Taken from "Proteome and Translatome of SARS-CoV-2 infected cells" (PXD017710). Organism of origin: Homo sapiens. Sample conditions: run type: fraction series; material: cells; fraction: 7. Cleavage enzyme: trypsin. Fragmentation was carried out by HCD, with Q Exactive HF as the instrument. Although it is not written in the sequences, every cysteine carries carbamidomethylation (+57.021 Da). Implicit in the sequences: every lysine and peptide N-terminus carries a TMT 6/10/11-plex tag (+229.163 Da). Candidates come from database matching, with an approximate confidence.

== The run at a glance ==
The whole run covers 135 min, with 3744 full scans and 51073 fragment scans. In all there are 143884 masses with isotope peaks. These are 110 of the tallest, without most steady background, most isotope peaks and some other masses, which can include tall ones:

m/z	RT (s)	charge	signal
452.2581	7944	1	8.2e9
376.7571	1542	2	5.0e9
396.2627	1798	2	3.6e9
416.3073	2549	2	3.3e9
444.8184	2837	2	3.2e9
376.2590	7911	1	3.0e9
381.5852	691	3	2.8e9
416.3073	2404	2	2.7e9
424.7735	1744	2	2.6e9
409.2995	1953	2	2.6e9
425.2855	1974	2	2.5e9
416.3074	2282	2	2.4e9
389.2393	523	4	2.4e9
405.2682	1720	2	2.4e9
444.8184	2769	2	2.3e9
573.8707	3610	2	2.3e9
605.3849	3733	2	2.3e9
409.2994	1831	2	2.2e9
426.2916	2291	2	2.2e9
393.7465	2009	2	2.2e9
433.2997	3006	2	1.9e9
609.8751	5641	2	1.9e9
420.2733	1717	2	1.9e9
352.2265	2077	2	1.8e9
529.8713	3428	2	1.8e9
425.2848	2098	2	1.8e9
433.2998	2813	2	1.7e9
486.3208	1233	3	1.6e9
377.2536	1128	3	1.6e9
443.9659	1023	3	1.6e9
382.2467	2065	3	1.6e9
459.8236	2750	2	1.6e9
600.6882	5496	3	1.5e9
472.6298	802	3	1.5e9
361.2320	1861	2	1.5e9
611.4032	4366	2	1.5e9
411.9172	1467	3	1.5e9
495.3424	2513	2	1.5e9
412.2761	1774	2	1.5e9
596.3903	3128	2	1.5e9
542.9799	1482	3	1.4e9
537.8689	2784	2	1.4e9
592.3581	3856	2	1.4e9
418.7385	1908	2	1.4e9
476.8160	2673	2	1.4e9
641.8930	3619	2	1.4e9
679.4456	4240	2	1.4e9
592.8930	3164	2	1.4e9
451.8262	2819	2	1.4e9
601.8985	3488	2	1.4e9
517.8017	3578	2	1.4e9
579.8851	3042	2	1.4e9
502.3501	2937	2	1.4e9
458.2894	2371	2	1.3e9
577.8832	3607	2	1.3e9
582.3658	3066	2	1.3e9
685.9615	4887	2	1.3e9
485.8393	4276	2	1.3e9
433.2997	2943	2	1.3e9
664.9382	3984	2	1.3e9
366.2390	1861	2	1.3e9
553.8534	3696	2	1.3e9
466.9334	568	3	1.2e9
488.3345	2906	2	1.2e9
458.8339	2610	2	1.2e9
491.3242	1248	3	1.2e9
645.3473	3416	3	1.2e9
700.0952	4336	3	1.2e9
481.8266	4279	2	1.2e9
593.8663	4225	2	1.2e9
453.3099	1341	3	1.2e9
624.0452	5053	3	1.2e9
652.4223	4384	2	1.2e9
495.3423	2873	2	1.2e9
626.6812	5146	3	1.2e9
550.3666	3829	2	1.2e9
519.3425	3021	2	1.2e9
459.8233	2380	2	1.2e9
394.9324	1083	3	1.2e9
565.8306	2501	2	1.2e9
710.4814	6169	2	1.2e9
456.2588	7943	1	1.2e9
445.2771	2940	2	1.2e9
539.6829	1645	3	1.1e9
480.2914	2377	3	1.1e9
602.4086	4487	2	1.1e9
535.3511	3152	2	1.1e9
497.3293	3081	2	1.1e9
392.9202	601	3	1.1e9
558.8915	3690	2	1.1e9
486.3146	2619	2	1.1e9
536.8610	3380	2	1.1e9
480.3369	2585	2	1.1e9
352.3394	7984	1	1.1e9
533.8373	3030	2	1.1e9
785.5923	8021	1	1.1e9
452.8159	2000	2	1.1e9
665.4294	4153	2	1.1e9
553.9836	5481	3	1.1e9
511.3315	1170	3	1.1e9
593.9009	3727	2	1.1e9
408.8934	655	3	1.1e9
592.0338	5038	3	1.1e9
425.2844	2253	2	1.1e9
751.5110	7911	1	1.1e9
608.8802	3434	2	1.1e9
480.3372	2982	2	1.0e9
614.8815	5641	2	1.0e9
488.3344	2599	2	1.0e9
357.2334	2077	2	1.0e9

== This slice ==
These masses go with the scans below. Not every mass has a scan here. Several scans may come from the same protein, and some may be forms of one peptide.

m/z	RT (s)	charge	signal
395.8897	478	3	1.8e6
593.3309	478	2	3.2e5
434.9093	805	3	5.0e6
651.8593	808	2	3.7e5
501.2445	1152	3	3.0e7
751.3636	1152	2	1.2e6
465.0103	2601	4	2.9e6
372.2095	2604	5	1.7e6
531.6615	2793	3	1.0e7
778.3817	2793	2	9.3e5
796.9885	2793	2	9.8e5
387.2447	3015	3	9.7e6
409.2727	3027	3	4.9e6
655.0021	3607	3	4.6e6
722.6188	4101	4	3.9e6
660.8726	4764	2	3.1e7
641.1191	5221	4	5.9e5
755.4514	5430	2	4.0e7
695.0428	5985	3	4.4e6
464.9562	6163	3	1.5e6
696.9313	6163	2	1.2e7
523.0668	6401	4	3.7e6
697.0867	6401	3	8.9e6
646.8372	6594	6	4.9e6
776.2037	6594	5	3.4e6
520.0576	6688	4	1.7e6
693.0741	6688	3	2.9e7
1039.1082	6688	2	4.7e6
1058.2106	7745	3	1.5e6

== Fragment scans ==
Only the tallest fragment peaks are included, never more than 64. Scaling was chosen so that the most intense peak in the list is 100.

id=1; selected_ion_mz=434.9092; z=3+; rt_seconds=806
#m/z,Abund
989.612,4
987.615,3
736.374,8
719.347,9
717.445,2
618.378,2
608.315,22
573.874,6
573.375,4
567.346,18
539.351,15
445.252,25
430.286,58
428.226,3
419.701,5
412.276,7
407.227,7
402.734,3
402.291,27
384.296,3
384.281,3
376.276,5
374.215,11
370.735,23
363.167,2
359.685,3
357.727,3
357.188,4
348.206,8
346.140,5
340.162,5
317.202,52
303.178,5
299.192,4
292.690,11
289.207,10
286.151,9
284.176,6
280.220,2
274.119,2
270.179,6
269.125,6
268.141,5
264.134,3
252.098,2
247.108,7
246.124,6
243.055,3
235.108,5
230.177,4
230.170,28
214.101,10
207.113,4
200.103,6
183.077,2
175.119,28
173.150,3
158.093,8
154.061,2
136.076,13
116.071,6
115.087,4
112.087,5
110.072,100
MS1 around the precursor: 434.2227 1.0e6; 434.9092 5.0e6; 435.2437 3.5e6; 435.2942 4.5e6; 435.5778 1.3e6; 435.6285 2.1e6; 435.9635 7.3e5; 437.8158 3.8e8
Assignments:
- y(1), 175.119
- y(2), 303.178
- y(3), 374.215
- y(4), 445.252
- y(5), 608.315
- y(6), 736.374
- b(1), 317.202
- b(2), 430.286
- b(3), 567.346
- b(3)++, 284.176
- b(4)++, 348.206
- y(1)-NH3, 158.093
- y(2)-NH3, 286.151
- y(3)-NH3, 357.188
- y(4)-NH3, 428.226
- y(6)-NH3, 719.347
- b(2)-H2O, 412.276
- a(1), 289.207
- a(2), 402.291
- a(3), 539.351
- int AQ, 200.103
- int YA-CO, 207.113
- int YA, 235.108
- int QYA, 363.167
- immonium H, 110.072
- immonium R-NH3, 112.087
- immonium Y, 136.076
- tag ion, 230.170
Sequence: SLHQYAAQR - 0.99
Protein: Dymeclin (DYM, Q7RTS9)

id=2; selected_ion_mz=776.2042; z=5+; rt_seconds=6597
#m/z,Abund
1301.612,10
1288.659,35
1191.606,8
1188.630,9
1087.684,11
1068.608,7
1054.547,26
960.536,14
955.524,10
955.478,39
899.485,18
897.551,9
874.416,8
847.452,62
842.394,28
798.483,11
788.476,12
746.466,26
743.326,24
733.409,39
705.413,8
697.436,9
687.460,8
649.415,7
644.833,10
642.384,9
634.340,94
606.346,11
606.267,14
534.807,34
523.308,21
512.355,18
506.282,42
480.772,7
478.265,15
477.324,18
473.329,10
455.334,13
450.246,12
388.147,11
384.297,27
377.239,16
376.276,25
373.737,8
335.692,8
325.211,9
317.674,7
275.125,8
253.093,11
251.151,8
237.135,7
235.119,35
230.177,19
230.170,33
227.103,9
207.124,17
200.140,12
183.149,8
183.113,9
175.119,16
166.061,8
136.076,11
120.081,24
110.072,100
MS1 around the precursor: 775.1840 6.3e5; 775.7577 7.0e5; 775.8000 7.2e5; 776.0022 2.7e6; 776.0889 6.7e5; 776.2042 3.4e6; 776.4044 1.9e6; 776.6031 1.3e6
Assignments:
- y(1), 175.119
- y(5), 606.267
- y(6), 743.326
- y(7), 842.394
- y(8), 955.478
- y(9), 1054.547
- y(10), 1191.606
- y(11), 1288.659
- y(11)++, 644.833
- b(1), 377.239
- b(2), 506.282
- b(3), 634.340
- b(4), 733.409
- b(5), 847.452
- b(6), 960.536
- a(3), 606.346
- a(4), 705.413
- int PH-CO, 207.124
- int PH, 235.119
- int VH, 237.135
- int HI, 251.151
- int HD, 253.093
- int HH, 275.125
- int DSNA, 388.147
- immonium H, 110.072
- immonium F, 120.081
- tag ion, 230.170
Sequence: FEQVNLLDSNAVHHIIHDFQPHVIVHCAAER isolated at M+2 - 0.98
Protein: Methionine adenosyltransferase 2 subunit beta (MAT2B, Q9NZL9)

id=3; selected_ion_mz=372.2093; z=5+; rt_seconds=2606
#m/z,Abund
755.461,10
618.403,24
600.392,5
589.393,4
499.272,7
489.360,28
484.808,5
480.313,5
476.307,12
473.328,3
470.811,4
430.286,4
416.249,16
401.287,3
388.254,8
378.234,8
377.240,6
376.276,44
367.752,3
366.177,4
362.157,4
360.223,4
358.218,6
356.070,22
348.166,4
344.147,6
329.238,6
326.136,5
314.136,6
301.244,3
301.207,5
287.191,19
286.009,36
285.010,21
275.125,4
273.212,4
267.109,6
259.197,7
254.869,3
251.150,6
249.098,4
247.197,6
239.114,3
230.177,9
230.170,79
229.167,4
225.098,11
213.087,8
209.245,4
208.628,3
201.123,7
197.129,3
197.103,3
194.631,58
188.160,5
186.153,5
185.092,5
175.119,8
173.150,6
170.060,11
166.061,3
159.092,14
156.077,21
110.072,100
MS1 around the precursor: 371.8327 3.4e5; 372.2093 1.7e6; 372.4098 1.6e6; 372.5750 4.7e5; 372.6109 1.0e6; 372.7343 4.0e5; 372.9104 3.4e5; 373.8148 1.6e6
Assignments:
- y(1), 376.276
- y(2), 489.360
- y(3), 618.403
- y(4), 755.461
- y(4)++, 378.234
- b(1), 416.249
- y(3)-H2O, 600.392
- a(1), 388.254
- int HSH-H2O, 344.147
- int HSH, 362.157
- int DLH, 366.177
- immonium H, 110.072
- immonium W, 159.092
- tag ion, 230.170
Sequence: WPDLHSHHELK - 0.99
Protein: Mothers against decapentaplegic homolog 2 (SMAD2, Q15796)

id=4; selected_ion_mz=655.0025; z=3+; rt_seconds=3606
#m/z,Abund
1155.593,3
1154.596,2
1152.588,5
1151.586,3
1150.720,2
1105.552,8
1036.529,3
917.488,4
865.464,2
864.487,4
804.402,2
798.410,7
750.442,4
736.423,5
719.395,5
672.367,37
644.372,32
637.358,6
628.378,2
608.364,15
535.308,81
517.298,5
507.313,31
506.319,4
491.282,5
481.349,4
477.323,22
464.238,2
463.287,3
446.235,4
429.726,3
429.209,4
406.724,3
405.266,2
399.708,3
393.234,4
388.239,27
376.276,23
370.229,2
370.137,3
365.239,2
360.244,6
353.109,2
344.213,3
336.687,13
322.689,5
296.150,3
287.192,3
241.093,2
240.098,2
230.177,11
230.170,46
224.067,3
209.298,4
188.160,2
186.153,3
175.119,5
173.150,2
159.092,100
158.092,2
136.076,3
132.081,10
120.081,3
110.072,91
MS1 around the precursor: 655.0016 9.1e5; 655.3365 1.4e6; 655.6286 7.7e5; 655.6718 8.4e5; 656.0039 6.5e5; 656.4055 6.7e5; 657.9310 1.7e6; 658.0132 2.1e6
Assignments:
- y(1), 376.276
- y(2), 477.323
- y(3), 608.364
- y(4), 736.423
- y(5), 865.464
- y(7), 1036.529
- y(8), 1105.552
- b(1), 287.192
- b(2), 388.239
- b(3), 535.308
- b(4), 672.367
- b(4)++, 336.687
- b(5)++, 429.726
- b(6)++, 464.238
- y(4)-NH3, 719.395
- b(2)-H2O, 370.229
- b(3)-H2O, 517.298
- a(2), 360.244
- a(3), 507.313
- a(4), 644.372
- int S(-h2o)GN, 241.093
- int S(-h2o)GNE, 370.137
- immonium H, 110.072
- immonium F, 120.081
- immonium W, 159.092
- tag ion, 230.170
Sequence: GTFHWS(-h2o)GNEQMTK - 0.90
Protein: Methionine adenosyltransferase 2 subunit beta (MAT2B, Q9NZL9)

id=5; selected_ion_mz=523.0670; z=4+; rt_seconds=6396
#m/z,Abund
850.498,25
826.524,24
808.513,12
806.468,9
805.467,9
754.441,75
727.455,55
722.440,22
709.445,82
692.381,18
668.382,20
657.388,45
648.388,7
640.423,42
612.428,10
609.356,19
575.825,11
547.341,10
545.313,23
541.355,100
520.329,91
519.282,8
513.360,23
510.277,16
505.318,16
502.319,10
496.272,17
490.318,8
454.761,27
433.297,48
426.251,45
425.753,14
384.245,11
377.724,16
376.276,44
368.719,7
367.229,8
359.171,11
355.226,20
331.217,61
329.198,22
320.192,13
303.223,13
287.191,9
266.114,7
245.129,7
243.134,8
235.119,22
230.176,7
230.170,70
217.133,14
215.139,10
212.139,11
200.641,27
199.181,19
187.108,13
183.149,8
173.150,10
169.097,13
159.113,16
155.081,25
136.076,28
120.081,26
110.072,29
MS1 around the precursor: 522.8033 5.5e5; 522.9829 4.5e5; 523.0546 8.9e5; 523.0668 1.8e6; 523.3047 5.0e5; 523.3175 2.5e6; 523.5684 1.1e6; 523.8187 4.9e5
Assignments:
- y(1), 376.276
- y(2), 433.297
- y(3), 520.329
- y(4), 657.388
- y(4)++, 329.198
- y(5), 754.441
- y(5)++, 377.724
- y(6)++, 426.251
- y(7)++, 454.761
- y(8)++, 519.282
- y(9)++, 575.825
- b(1), 331.217
- b(3), 541.355
- b(4), 640.423
- b(5), 727.455
- b(6), 826.524
- y(3)-H2O, 502.319
- y(4)-H2O++, 320.192
- y(5)-H2O++, 368.719
- y(8)-H2O++, 510.277
- b(5)-H2O, 709.445
- b(6)-H2O, 808.513
- a(1), 303.223
- a(3), 513.360
- a(4), 612.428
- int GP, 155.081
- int VS-CO, 159.113
- int VS-H2O, 169.097
- int VS, 187.108
- int LE-CO, 215.139
- int PH, 235.119
- int LE, 243.134
- immonium H, 110.072
- tag ion, 230.170
Sequence: TPLVSVLLEGPPHSGK - 0.99
Protein: Vesicle-fusing ATPase (NSF, P46459)

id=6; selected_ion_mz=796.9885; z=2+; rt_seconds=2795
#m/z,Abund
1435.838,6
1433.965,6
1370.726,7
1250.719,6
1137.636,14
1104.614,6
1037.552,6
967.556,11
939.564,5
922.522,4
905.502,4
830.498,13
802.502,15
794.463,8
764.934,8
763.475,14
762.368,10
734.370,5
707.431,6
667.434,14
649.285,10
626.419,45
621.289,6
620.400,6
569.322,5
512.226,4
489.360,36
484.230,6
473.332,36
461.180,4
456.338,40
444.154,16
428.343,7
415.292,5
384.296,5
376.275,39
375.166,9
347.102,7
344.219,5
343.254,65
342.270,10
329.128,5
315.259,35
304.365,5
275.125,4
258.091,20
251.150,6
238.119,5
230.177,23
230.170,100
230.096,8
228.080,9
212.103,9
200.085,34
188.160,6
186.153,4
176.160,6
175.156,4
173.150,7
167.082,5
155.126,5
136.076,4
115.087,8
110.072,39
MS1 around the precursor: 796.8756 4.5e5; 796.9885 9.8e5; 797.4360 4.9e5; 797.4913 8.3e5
Assignments:
- y(1), 376.275
- y(2), 489.360
- y(3), 626.419
- y(4), 763.475
- y(7), 1137.636
- y(7)++, 569.322
- y(8), 1250.719
- b(1), 343.254
- b(2), 456.338
- b(4), 667.434
- b(5), 830.498
- b(6), 967.556
- b(7), 1104.614
- a(1), 315.259
- a(2), 428.343
- a(5), 802.502
- a(6), 939.564
- int PN, 212.103
- int HL, 251.150
- int HH, 275.125
- int PNY, 375.166
- int PNYH, 512.226
- int PNYHH, 649.285
- int PNYHHL, 762.368
- immonium H, 110.072
- immonium Y, 136.076
- tag ion, 230.170
Sequence: ILPNYHHLK - 0.99
Protein: Dynactin subunit 6 (DCTN6, O00399)

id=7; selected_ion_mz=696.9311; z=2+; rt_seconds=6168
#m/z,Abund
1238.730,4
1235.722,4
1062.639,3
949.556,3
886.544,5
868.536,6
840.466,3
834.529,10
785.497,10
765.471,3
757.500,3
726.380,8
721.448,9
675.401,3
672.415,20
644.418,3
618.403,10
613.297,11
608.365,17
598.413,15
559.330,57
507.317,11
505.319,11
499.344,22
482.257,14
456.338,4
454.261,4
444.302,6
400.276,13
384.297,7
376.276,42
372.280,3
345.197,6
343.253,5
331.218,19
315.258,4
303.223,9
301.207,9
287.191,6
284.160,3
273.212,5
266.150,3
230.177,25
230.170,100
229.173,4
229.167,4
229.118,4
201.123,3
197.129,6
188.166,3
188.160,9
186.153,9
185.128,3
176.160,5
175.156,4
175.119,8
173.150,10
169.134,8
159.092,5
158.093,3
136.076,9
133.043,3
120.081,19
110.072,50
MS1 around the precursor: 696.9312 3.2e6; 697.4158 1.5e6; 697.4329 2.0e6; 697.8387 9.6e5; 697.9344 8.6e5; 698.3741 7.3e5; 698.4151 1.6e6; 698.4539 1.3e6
Assignments:
- y(1), 376.276
- y(2), 507.317
- y(3), 608.365
- y(4), 721.448
- y(5), 834.529
- y(6), 949.556
- y(7), 1062.639
- b(1), 331.218
- b(2), 444.302
- b(3), 559.330
- b(4), 672.415
- b(5), 785.497
- b(6), 886.544
- b(6)-H2O, 868.536
- a(1), 303.223
- a(4), 644.418
- a(5), 757.500
- tag ion, 230.170
Sequence: TLDLLTMK - 0.99
Protein: Septin-10 (SEPTIN10, Q9P0V9)

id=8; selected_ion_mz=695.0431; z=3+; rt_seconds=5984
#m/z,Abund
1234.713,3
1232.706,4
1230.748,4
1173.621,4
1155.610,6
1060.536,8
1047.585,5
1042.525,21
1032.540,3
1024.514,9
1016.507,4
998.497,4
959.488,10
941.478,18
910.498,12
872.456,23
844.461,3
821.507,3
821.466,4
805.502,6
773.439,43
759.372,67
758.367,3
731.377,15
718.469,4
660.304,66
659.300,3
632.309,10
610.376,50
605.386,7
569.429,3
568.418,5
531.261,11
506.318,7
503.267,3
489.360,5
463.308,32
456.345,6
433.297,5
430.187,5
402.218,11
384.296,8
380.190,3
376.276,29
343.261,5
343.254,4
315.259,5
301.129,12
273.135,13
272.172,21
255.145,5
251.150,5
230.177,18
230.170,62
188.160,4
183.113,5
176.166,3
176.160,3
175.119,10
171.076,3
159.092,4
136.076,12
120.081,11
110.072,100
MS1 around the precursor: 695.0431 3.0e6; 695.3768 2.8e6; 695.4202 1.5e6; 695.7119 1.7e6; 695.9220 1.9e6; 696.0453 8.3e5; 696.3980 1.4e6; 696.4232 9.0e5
Assignments:
- y(1), 376.276
- y(2), 463.308
- y(3), 610.376
- y(4), 773.439
- y(5), 910.498
- b(2), 402.218
- b(3), 531.261
- b(4), 660.304
- b(5), 759.372
- b(6), 872.456
- b(7), 959.488
- b(8), 1060.536
- b(9), 1173.621
- b(7)-H2O, 941.478
- b(8)-H2O, 1042.525
- b(9)-H2O, 1155.610
- a(3), 503.267
- a(4), 632.309
- a(5), 731.377
- a(6), 844.461
- a(8), 1032.540
- int LH, 251.150
- int HY-CO, 273.135
- int HY, 301.129
- immonium H, 110.072
- immonium F, 120.081
- immonium Y, 136.076
- tag ion, 230.170
Sequence: GDEEVISTLHYFSK - 0.99
Protein: DCC-interacting protein 13-beta (APPL2, Q8NEU8)

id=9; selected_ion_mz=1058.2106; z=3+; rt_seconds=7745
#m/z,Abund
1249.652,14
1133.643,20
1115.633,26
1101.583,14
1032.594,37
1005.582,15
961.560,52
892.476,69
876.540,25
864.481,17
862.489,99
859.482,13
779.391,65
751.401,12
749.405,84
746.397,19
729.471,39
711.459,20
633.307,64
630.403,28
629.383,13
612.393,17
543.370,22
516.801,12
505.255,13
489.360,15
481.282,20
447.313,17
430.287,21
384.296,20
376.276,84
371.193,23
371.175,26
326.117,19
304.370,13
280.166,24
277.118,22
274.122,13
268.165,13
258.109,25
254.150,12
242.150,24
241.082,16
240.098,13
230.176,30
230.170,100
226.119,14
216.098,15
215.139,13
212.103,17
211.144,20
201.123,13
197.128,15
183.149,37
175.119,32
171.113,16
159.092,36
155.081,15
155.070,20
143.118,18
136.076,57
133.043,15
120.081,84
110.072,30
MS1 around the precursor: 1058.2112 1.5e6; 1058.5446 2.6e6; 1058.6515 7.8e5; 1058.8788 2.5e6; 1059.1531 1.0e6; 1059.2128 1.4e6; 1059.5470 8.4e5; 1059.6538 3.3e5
Assignments:
- y(1), 175.119
- y(4), 505.255
- y(5), 633.307
- y(6), 746.397
- y(7), 859.482
- y(9), 1101.583
- b(2), 430.287
- b(3), 543.370
- b(4), 630.403
- b(5), 729.471
- b(6), 876.540
- b(7), 1005.582
- b(9), 1249.652
- b(4)-H2O, 612.393
- b(5)-H2O, 711.459
- immonium F, 120.081
- immonium Y, 136.076
- tag ion, 230.170
Sequence: SLLSVFEEDAGTLTDYTNQLLQAMQR - 0.99
Protein: DCC-interacting protein 13-beta (APPL2, Q8NEU8)

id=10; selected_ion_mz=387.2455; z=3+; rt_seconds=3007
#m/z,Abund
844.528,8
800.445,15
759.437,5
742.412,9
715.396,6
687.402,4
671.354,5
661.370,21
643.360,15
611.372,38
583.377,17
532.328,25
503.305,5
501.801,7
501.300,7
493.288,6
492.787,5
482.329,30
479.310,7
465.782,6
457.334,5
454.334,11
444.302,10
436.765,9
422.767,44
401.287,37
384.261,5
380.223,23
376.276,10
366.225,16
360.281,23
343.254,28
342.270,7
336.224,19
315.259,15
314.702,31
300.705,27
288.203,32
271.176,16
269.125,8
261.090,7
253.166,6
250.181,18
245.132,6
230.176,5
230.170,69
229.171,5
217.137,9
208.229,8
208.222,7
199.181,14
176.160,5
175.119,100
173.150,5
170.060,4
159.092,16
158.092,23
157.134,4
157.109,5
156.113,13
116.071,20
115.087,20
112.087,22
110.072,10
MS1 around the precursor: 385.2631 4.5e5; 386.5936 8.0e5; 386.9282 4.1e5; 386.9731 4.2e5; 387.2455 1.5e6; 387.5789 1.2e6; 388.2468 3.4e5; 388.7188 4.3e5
Assignments:
- y(1), 175.119
- y(2), 288.203
- y(3), 401.287
- y(4), 532.328
- y(5), 661.370
- b(1), 343.254
- b(2)++, 250.181
- b(3)++, 314.702
- b(4), 759.437
- b(4)++, 380.223
- b(5)++, 436.765
- y(1)-H2O, 157.109
- y(1)-NH3, 158.092
- y(2)-NH3, 271.176
- y(3)-NH3, 384.261
- y(5)-H2O, 643.360
- y(6)-NH3, 800.445
- b(2)-NH3, 482.329
- b(3)-NH3, 611.372
- b(4)-NH3, 742.412
- a(1), 315.259
- int ML-CO, 217.137
- int ML, 245.132
- int EM, 261.090
- immonium R-NH3, 112.087
- tag ion, 230.170
Sequence: LREMLIR - 0.99
Protein: Septin-11 (SEPTIN11, Q9NVA2) (or a close relative)

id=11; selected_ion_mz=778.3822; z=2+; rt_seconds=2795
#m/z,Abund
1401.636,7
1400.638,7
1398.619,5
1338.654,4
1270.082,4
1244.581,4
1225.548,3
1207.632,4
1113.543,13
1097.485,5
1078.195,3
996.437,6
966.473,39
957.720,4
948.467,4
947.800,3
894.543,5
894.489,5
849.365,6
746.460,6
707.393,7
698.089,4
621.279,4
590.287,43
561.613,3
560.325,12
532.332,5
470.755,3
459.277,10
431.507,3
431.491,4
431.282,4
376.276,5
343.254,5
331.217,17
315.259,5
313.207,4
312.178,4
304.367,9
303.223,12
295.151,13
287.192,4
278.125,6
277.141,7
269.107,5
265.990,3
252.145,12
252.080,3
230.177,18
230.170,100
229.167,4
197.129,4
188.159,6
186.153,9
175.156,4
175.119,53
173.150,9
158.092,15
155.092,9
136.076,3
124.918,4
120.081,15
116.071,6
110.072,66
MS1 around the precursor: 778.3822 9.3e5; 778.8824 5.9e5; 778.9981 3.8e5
Assignments:
- y(1), 175.119
- y(2), 312.178
- y(4), 590.287
- y(7), 849.365
- y(8), 996.437
- y(9), 1097.485
- y(10), 1225.548
- b(1), 331.217
- b(2), 459.277
- b(3), 560.325
- b(4), 707.393
- b(7), 966.473
- b(8), 1113.543
- b(9), 1244.581
- y(1)-NH3, 158.092
- y(2)-NH3, 295.151
- b(7)-H2O, 948.467
- a(1), 303.223
- a(2), 431.282
- a(3), 532.332
- int MH, 269.107
- immonium H, 110.072
- immonium F, 120.081
- tag ion, 230.170
Sequence: TQTFSGDFMHR - 0.99
Protein: Transmembrane protein 87A (TMEM87A, Q8NBN3)

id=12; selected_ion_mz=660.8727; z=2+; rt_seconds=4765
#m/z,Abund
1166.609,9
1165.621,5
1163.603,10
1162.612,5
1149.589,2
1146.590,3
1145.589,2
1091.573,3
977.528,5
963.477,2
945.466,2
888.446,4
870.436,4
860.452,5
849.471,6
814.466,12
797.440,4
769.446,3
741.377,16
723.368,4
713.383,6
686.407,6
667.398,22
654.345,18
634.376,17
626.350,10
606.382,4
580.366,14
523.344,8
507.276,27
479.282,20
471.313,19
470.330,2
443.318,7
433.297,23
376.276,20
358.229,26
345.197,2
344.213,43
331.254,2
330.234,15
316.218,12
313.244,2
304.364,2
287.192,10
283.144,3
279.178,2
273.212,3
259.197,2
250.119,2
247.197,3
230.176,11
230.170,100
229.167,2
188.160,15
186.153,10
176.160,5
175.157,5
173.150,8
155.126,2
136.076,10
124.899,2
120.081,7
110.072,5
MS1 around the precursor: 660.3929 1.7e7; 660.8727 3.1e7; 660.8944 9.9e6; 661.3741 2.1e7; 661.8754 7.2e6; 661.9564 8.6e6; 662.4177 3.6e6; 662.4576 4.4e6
Assignments:
- y(1), 376.276
- y(2), 433.297
- y(3), 580.366
- y(4), 667.398
- y(5), 814.466
- y(6), 977.528
- b(1), 344.213
- b(2), 507.276
- b(3), 654.345
- b(4), 741.377
- b(5), 888.446
- b(6), 945.466
- y(5)-NH3, 797.440
- b(4)-H2O, 723.368
- b(5)-H2O, 870.436
- a(1), 316.218
- a(2), 479.282
- a(3), 626.350
- a(4), 713.383
- a(5), 860.452
- immonium F, 120.081
- immonium Y, 136.076
- tag ion, 230.170
Sequence: NYFSFGK - 0.99
Protein: Transmembrane protein 87A (TMEM87A, Q8NBN3)
Further peaks fit a co-eluting peptide: GAIYYFK (2+, m/z 660.39): b(2) 358.229, b(3) 471.313, y(2) 523.344, b(4) 634.376, y(3) 686.407, y(4) 849.471

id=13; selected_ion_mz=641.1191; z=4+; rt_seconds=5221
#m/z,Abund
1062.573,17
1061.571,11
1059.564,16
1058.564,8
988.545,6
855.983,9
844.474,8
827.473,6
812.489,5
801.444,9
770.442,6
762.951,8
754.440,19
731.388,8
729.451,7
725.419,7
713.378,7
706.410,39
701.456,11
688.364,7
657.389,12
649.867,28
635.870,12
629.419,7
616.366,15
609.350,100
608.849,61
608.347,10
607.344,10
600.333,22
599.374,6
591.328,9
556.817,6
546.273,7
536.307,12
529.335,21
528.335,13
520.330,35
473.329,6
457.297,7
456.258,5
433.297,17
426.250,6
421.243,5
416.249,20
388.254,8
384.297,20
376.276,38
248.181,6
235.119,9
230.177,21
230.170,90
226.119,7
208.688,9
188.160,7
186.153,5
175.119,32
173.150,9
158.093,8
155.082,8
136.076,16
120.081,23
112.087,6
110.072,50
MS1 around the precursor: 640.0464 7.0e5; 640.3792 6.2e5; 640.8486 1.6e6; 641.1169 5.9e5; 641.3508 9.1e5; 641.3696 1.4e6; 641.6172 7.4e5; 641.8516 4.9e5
Against scan 5, the neutral mass is about 472.21 Da heavier. Recurring here: scan 5's y(1), y(2), y(3), y(4), y(5) and y(6)++.
Assignments:
- y(1), 376.276
- y(2), 433.297
- y(3), 520.330
- y(4), 657.389
- y(5), 754.440
- y(6)++, 426.250
- y(12)++, 725.419
- b(3), 546.273
- b(8)++, 556.817
- b(9)++, 600.333
- b(10)++, 649.867
- b(11)++, 706.410
- b(12)++, 762.951
- b(13)++, 827.473
- b(14)++, 855.983
- b(9)-H2O++, 591.328
- immonium H, 110.072
- immonium R-NH3, 112.087
- tag ion, 230.170
Sequence: NSDRTPLVSVLLEGPPHSGK - 0.99
Protein: Vesicle-fusing ATPase (NSF, P46459)

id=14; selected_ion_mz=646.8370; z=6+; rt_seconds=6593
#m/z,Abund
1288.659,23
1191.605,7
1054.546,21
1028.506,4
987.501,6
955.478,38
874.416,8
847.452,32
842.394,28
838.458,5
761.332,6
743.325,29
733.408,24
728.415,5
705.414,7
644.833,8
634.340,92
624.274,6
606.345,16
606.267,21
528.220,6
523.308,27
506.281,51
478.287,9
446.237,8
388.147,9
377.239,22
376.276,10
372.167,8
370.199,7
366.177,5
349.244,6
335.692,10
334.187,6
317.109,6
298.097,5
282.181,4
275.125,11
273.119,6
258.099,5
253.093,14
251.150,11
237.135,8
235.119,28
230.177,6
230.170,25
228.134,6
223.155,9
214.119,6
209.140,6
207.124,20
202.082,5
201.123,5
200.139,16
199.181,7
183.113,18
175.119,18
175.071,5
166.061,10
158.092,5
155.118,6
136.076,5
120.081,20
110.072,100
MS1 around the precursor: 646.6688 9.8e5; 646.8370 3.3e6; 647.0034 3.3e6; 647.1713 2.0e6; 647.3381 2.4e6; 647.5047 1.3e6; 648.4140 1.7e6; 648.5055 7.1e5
Assignments:
- y(1), 175.119
- y(4), 446.237
- y(5), 606.267
- y(6), 743.325
- y(6)++, 372.167
- y(7), 842.394
- y(8), 955.478
- y(9), 1054.546
- y(10), 1191.605
- y(11), 1288.659
- y(11)++, 644.833
- b(1), 377.239
- b(2), 506.281
- b(3), 634.340
- b(4), 733.408
- b(5), 847.452
- y(1)-NH3, 158.092
- a(1), 349.244
- a(2), 478.287
- a(3), 606.345
- a(4), 705.414
- int QV-CO, 200.139
- int SN, 202.082
- int PH-CO, 207.124
- int VH-CO, 209.140
- int VN, 214.119
- int HI-CO, 223.155
- int QV, 228.134
- int PH, 235.119
- int VH, 237.135
- int HI, 251.150
- int HD, 253.093
- int SNA, 273.119
- int HH, 275.125
- int HC, 298.097
- int DSN, 317.109
- int PHV, 334.187
- int IHD, 366.177
- int DSNA, 388.147
- int HDFQ, 528.220
- immonium H, 110.072
- immonium F, 120.081
- tag ion, 230.170
Sequence: FEQVNLLDSNAVHHIIHDFQPHVIVHCAAER isolated at M+1 - 0.90
Protein: Methionine adenosyltransferase 2 subunit beta (MAT2B, Q9NZL9)

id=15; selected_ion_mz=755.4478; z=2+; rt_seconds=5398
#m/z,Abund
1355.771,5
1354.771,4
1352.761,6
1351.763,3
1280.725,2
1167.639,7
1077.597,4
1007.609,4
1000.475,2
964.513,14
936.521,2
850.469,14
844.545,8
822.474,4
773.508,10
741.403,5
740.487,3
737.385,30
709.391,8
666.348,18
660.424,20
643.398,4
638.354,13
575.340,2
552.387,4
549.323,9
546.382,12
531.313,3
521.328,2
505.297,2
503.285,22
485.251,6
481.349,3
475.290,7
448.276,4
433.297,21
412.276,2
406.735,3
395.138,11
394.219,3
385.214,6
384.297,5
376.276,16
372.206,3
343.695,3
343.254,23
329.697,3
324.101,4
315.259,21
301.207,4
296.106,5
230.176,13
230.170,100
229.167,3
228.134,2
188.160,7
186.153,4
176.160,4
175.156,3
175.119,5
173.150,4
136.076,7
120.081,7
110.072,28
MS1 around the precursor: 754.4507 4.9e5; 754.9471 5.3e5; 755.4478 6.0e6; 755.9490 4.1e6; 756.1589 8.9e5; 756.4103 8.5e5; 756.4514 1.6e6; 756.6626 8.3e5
Assignments:
- y(1), 376.276
- y(2), 433.297
- y(3), 546.382
- y(4), 660.424
- y(5), 773.508
- y(6), 844.545
- y(7), 1007.609
- y(8), 1167.639
- b(1), 343.254
- b(2), 503.285
- b(3), 666.348
- b(4), 737.385
- b(5), 850.469
- b(6), 964.513
- b(7), 1077.597
- y(4)-NH3, 643.398
- a(1), 315.259
- a(2), 475.290
- a(3), 638.354
- a(4), 709.391
- a(5), 822.474
- a(6), 936.521
- int IN, 228.134
- int CY-CO, 296.106
- int CY, 324.101
- int CYA, 395.138
- immonium Y, 136.076
- tag ion, 230.170
Sequence: ICYAINLGK - 0.99
Protein: DCC-interacting protein 13-beta (APPL2, Q8NEU8)

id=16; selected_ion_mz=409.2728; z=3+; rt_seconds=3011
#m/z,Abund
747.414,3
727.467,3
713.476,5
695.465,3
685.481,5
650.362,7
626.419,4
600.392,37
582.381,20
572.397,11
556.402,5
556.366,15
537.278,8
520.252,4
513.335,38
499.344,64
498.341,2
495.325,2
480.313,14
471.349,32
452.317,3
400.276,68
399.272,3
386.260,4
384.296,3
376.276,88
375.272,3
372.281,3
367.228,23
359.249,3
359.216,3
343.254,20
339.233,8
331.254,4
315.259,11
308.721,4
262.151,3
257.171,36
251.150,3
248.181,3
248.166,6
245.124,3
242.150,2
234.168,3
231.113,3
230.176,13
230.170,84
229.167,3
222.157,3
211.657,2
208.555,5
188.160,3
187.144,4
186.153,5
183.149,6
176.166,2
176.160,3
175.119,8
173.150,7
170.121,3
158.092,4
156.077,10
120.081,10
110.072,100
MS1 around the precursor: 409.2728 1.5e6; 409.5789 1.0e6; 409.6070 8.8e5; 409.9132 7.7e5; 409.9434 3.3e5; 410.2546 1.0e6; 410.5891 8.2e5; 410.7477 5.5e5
Assignments:
- y(1), 376.276
- y(2), 513.335
- y(2)++, 257.171
- y(3), 626.419
- y(4), 727.467
- b(1), 343.254
- b(2), 400.276
- b(3), 499.344
- b(4), 600.392
- b(5), 713.476
- y(1)-NH3, 359.249
- y(2)-H2O, 495.325
- b(4)-H2O, 582.381
- b(5)-H2O, 695.465
- a(1), 315.259
- a(2), 372.281
- a(3), 471.349
- a(4), 572.397
- a(5), 685.481
- int LH, 251.150
- immonium H, 110.072
- tag ion, 230.170
Sequence: LGVTLHK - 0.99
Protein: Transmembrane protein 87A (TMEM87A, Q8NBN3)

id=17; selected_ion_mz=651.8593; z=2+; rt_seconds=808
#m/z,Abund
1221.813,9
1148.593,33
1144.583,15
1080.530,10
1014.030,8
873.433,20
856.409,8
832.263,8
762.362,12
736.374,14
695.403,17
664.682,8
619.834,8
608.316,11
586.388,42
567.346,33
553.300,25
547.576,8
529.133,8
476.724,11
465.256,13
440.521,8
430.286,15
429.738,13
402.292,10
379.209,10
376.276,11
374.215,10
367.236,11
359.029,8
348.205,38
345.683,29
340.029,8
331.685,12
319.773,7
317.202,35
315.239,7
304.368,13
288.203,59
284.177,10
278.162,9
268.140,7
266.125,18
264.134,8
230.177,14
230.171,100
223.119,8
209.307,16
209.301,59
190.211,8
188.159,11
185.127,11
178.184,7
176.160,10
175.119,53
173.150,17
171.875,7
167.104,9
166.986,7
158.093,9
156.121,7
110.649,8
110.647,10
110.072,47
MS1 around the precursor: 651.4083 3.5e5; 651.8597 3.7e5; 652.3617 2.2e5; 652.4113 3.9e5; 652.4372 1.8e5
Same neutral mass as scan 1, in a different charge state and at about the same time. The peaks in common include scan 1's b(1), b(2), b(3), b(4)++, y(1), y(3), y(5) and y(6).
Assignments:
- y(1), 175.119
- y(3), 374.215
- y(5), 608.316
- y(6), 736.374
- y(7), 873.433
- b(1), 317.202
- b(2), 430.286
- b(3), 567.346
- b(4), 695.403
- b(4)++, 348.205
- b(5)++, 429.738
- b(6)++, 465.256
- y(1)-NH3, 158.093
- y(7)-NH3, 856.409
- a(2), 402.292
- int LHQ, 379.209
- immonium H, 110.072
- tag ion, 230.171
Sequence: SLHQYAAQR - 0.99
Protein: Dymeclin (DYM, Q7RTS9)

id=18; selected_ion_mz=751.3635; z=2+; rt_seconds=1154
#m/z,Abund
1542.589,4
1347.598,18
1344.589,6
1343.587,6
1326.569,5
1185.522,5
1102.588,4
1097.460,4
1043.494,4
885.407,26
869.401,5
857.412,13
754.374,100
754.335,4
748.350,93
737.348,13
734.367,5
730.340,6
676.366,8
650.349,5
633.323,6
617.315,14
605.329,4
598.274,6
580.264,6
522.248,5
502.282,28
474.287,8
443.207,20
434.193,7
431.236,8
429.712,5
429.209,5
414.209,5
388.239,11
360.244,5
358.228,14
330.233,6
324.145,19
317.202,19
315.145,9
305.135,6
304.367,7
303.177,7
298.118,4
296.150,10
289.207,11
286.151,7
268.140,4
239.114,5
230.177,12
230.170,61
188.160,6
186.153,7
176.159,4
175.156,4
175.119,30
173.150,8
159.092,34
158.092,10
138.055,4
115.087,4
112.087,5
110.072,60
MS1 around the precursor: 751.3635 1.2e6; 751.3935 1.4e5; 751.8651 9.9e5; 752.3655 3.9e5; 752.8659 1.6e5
Assignments:
- y(1), 175.119
- y(2), 303.177
- y(3), 431.236
- y(4), 617.315
- y(5), 754.374
- y(6), 869.401
- y(9), 1185.522
- b(1), 317.202
- b(2), 388.239
- b(3), 502.282
- b(4), 633.323
- b(5), 748.350
- b(6), 885.407
- b(6)++, 443.207
- y(1)-NH3, 158.092
- y(2)-NH3, 286.151
- y(3)-NH3, 414.209
- y(5)-NH3, 737.348
- y(8)-NH3, 1097.460
- b(5)-H2O, 730.340
- a(1), 289.207
- a(2), 360.244
- a(3), 474.287
- a(4), 605.329
- a(6), 857.412
- int HW-CO, 296.150
- int WQ, 315.145
- int HW, 324.145
- int HWQQ, 580.264
- immonium H, 110.072
- immonium R-NH3, 112.087
- immonium W, 159.092
- tag ion, 230.170
Sequence: SANMDHWQQR - 0.99
Protein: Methionine adenosyltransferase 2 subunit beta (MAT2B, Q9NZL9)

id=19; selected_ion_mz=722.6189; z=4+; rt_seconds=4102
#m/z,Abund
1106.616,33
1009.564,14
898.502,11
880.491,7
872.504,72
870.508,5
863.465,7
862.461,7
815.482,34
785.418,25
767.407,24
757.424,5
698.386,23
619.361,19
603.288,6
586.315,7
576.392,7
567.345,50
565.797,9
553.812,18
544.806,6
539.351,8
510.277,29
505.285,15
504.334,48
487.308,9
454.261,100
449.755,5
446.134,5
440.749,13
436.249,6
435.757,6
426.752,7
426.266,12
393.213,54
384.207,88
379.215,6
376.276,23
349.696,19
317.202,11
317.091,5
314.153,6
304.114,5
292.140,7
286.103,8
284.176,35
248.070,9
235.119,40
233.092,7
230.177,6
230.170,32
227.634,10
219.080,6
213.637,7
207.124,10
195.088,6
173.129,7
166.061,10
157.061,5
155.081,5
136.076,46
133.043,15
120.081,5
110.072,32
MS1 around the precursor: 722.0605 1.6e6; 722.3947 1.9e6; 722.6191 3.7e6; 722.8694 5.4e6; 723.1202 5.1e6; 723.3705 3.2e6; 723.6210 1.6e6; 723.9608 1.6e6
Assignments:
- y(1), 376.276
- y(2), 504.334
- y(3), 619.361
- y(5), 815.482
- y(6), 872.504
- y(7), 1009.564
- y(7)++, 505.285
- y(8), 1106.616
- y(8)++, 553.812
- b(1), 317.202
- b(2), 454.261
- b(2)++, 227.634
- b(3), 567.345
- b(3)++, 284.176
- b(4), 698.386
- b(4)++, 349.696
- b(5), 785.418
- b(5)++, 393.213
- b(6), 898.502
- b(6)++, 449.755
- y(2)-NH3, 487.308
- y(8)-H2O++, 544.806
- b(2)-H2O, 436.249
- b(5)-H2O, 767.407
- b(5)-H2O++, 384.207
- b(6)-H2O, 880.491
- b(6)-H2O++, 440.749
- b(8)-H2O++, 565.797
- a(2), 426.266
- a(3), 539.351
- a(5), 757.424
- a(6), 870.508
- int GP, 155.081
- int HG, 195.088
- int PH-CO, 207.124
- int MS, 219.080
- int PH, 235.119
- int CS, 248.070
- int SSE-H2O, 286.103
- int PHG, 292.140
- int SSE, 304.114
- int PHGPVD, 603.288
- immonium H, 110.072
- immonium C(cam), 133.043
- immonium Y, 136.076
- tag ion, 230.170
Sequence: SHLMSLYSACSSEVPHGPVDQK - 0.99
Protein: BAG family molecular chaperone regulator 2 (BAG2, O95816)

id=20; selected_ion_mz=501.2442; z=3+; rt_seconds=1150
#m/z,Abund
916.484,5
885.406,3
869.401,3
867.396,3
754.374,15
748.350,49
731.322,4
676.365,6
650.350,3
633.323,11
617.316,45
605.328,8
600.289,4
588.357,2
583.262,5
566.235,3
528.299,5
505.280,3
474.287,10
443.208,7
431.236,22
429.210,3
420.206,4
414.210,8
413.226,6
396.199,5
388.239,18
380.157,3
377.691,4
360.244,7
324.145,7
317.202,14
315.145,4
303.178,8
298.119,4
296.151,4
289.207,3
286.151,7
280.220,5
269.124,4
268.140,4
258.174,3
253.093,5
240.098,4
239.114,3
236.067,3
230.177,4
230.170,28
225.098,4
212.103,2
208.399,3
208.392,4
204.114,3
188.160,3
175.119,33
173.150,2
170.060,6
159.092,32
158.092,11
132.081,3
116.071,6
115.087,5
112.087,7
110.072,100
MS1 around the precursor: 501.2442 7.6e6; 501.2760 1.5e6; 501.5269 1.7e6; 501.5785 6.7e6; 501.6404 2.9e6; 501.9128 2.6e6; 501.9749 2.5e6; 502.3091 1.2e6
Same neutral mass as scan 18, in a different charge state and at about the same time. The peaks in common include scan 18's b(6), b(6)++, y(1), y(2), y(3), y(4), y(5) and y(6).
Assignments:
- y(1), 175.119
- y(2), 303.178
- y(3), 431.236
- y(4), 617.316
- y(5), 754.374
- y(5)++, 377.691
- y(6), 869.401
- b(1), 317.202
- b(2), 388.239
- b(4), 633.323
- b(5), 748.350
- b(6), 885.406
- b(6)++, 443.208
- y(1)-NH3, 158.092
- y(2)-NH3, 286.151
- y(3)-H2O, 413.226
- y(3)-NH3, 414.210
- y(4)-NH3, 600.289
- b(5)-NH3, 731.322
- b(6)-H2O, 867.396
- a(1), 289.207
- a(2), 360.244
- a(3), 474.287
- a(4), 605.328
- int DH-CO, 225.098
- int DH, 253.093
- int HW-CO, 296.151
- int WQ, 315.145
- int HW, 324.145
- immonium H, 110.072
- immonium R-NH3, 112.087
- immonium W, 159.092
- tag ion, 230.170
Sequence: SANMDHWQQR - 0.99
Protein: Methionine adenosyltransferase 2 subunit beta (MAT2B, Q9NZL9)

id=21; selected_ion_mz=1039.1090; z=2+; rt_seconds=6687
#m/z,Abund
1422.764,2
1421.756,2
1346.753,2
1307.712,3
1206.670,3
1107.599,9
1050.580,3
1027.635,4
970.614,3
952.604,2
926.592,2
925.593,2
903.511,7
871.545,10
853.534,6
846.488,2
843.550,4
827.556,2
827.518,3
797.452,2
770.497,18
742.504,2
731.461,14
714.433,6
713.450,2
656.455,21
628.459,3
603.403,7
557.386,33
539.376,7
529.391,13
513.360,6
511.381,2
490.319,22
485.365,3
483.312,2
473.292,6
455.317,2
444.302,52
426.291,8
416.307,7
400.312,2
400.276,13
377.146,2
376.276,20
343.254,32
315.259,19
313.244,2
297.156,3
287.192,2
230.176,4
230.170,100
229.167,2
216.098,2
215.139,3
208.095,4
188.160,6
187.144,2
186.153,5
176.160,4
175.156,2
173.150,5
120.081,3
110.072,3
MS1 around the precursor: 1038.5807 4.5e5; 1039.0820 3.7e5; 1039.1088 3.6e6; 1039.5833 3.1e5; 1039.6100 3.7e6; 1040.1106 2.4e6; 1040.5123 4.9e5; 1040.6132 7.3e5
Assignments:
- y(1), 376.276
- y(2), 490.319
- y(3), 603.403
- y(4), 731.461
- y(5), 846.488
- y(6), 903.511
- y(7), 1050.580
- y(8), 1107.599
- y(9), 1206.670
- y(10), 1307.712
- y(11), 1421.756
- b(1), 343.254
- b(2), 444.302
- b(3), 557.386
- b(4), 656.455
- b(5), 770.497
- b(6), 871.545
- b(7), 970.614
- b(8), 1027.635
- b(11), 1346.753
- y(2)-NH3, 473.292
- y(4)-H2O, 713.450
- y(4)-NH3, 714.433
- b(2)-H2O, 426.291
- b(3)-H2O, 539.376
- b(6)-H2O, 853.534
- b(7)-H2O, 952.604
- a(1), 315.259
- a(2), 416.307
- a(3), 529.391
- a(4), 628.459
- a(5), 742.504
- a(6), 843.550
- int TI-CO, 187.144
- int TI, 215.139
- int NT, 216.098
- int GFGD, 377.146
- immonium F, 120.081
- tag ion, 230.170
- y(11) 13C, 1422.764
Sequence: LTIVNTVGFGDQINK - 0.99
Protein: Septin-10 (SEPTIN10, Q9P0V9)

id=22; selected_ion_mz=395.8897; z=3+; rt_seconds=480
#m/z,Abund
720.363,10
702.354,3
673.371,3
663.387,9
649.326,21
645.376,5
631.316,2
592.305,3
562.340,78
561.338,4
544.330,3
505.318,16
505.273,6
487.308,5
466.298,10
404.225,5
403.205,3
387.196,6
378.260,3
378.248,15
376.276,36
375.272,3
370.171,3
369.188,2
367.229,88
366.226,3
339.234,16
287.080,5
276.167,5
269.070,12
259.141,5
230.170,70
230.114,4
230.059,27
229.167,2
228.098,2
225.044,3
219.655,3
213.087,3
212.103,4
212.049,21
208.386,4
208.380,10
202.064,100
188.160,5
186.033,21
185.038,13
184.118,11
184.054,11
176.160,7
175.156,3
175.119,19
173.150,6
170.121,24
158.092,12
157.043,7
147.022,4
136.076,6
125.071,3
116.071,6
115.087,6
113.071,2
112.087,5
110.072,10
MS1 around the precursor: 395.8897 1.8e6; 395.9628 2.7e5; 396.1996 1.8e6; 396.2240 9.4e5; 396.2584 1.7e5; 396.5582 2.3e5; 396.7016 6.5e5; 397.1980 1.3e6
Assignments:
- y(1), 175.119
- y(2), 276.167
- y(3), 404.225
- y(4), 505.273
- y(5), 592.305
- y(6), 649.326
- y(7), 720.363
- b(1), 367.229
- b(1)++, 184.118
- b(2), 466.298
- y(1)-NH3, 158.092
- y(2)-NH3, 259.141
- y(3)-NH3, 387.196
- y(6)-H2O, 631.316
- y(7)-H2O, 702.354
- a(1), 339.234
- immonium H, 110.072
- immonium R-NH3, 112.087
- tag ion, 230.170
Sequence: HVAGSTQTR - 0.99
Protein: Protein Aster-B (GRAMD1B, Q3KR37)

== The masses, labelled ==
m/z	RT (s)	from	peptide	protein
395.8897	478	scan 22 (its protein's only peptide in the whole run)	HVAGSTQTR	GRAMD1B (rests on one peptide)
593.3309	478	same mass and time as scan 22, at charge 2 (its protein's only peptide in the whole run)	HVAGSTQTR	GRAMD1B (rests on one peptide)
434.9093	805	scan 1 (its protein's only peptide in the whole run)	SLHQYAAQR	DYM (rests on one peptide)
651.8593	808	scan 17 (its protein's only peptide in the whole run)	SLHQYAAQR	DYM (rests on one peptide)
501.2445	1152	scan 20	SANMDHWQQR	MAT2B
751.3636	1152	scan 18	SANMDHWQQR	MAT2B
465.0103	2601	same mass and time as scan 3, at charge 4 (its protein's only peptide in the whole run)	WPDLHSHHELK	SMAD2 (rests on one peptide)
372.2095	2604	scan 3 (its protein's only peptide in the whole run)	WPDLHSHHELK	SMAD2 (rests on one peptide)
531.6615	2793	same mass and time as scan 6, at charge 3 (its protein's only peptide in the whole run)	ILPNYHHLK	DCTN6 (rests on one peptide)
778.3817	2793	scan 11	TQTFSGDFMHR	TMEM87A
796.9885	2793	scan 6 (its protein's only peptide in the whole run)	ILPNYHHLK	DCTN6 (rests on one peptide)
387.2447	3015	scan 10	LREMLIR	SEPTIN11 (or a close relative)
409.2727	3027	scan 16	LGVTLHK	TMEM87A
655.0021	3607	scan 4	GTFHWS(-h2o)GNEQMTK	MAT2B
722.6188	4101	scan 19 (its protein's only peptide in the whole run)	SHLMSLYSACSSEVPHGPVDQK	BAG2 (rests on one peptide)
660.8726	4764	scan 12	NYFSFGK	TMEM87A
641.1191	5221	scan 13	NSDRTPLVSVLLEGPPHSGK	NSF
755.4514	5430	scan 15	ICYAINLGK	APPL2
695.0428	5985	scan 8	GDEEVISTLHYFSK	APPL2
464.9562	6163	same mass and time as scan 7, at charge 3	TLDLLTMK	SEPTIN10
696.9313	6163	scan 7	TLDLLTMK	SEPTIN10
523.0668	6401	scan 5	TPLVSVLLEGPPHSGK	NSF
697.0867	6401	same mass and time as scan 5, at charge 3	TPLVSVLLEGPPHSGK	NSF
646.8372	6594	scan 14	FEQVNLLDSNAVHHIIHDFQPHVIVHCAAER isolated at M+1	MAT2B
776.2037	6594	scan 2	FEQVNLLDSNAVHHIIHDFQPHVIVHCAAER isolated at M+2	MAT2B
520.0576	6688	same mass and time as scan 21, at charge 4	LTIVNTVGFGDQINK	SEPTIN10
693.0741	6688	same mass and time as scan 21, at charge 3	LTIVNTVGFGDQINK	SEPTIN10
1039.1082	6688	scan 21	LTIVNTVGFGDQINK	SEPTIN10
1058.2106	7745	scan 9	SLLSVFEEDAGTLTDYTNQLLQAMQR	APPL2

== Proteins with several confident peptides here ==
- Scans 2, 4, 14, 18 and 20: 3 peptides of Methionine adenosyltransferase 2 subunit beta (MAT2B, Q9NZL9). These scans cover residues 67-97, 210-219 and 246-258 of its 334 residues.
- Scans 5 and 13: 2 peptides of Vesicle-fusing ATPase (NSF, P46459). These scans cover residues 530-549 of its 744 residues.
- Scans 7 and 21: 2 peptides of Septin-10 (SEPTIN10, Q9P0V9). These scans cover residues 121-135 and 188-195 of its 454 residues.
- Scans 8, 9 and 15: 3 peptides of DCC-interacting protein 13-beta (APPL2, Q8NEU8). These scans cover residues 21-46, 78-91 and 605-613 of its 664 residues.
- Scans 11, 12 and 16: 3 peptides of Transmembrane protein 87A (TMEM87A, Q8NBN3). These scans cover residues 51-57, 134-144 and 326-332 of its 555 residues.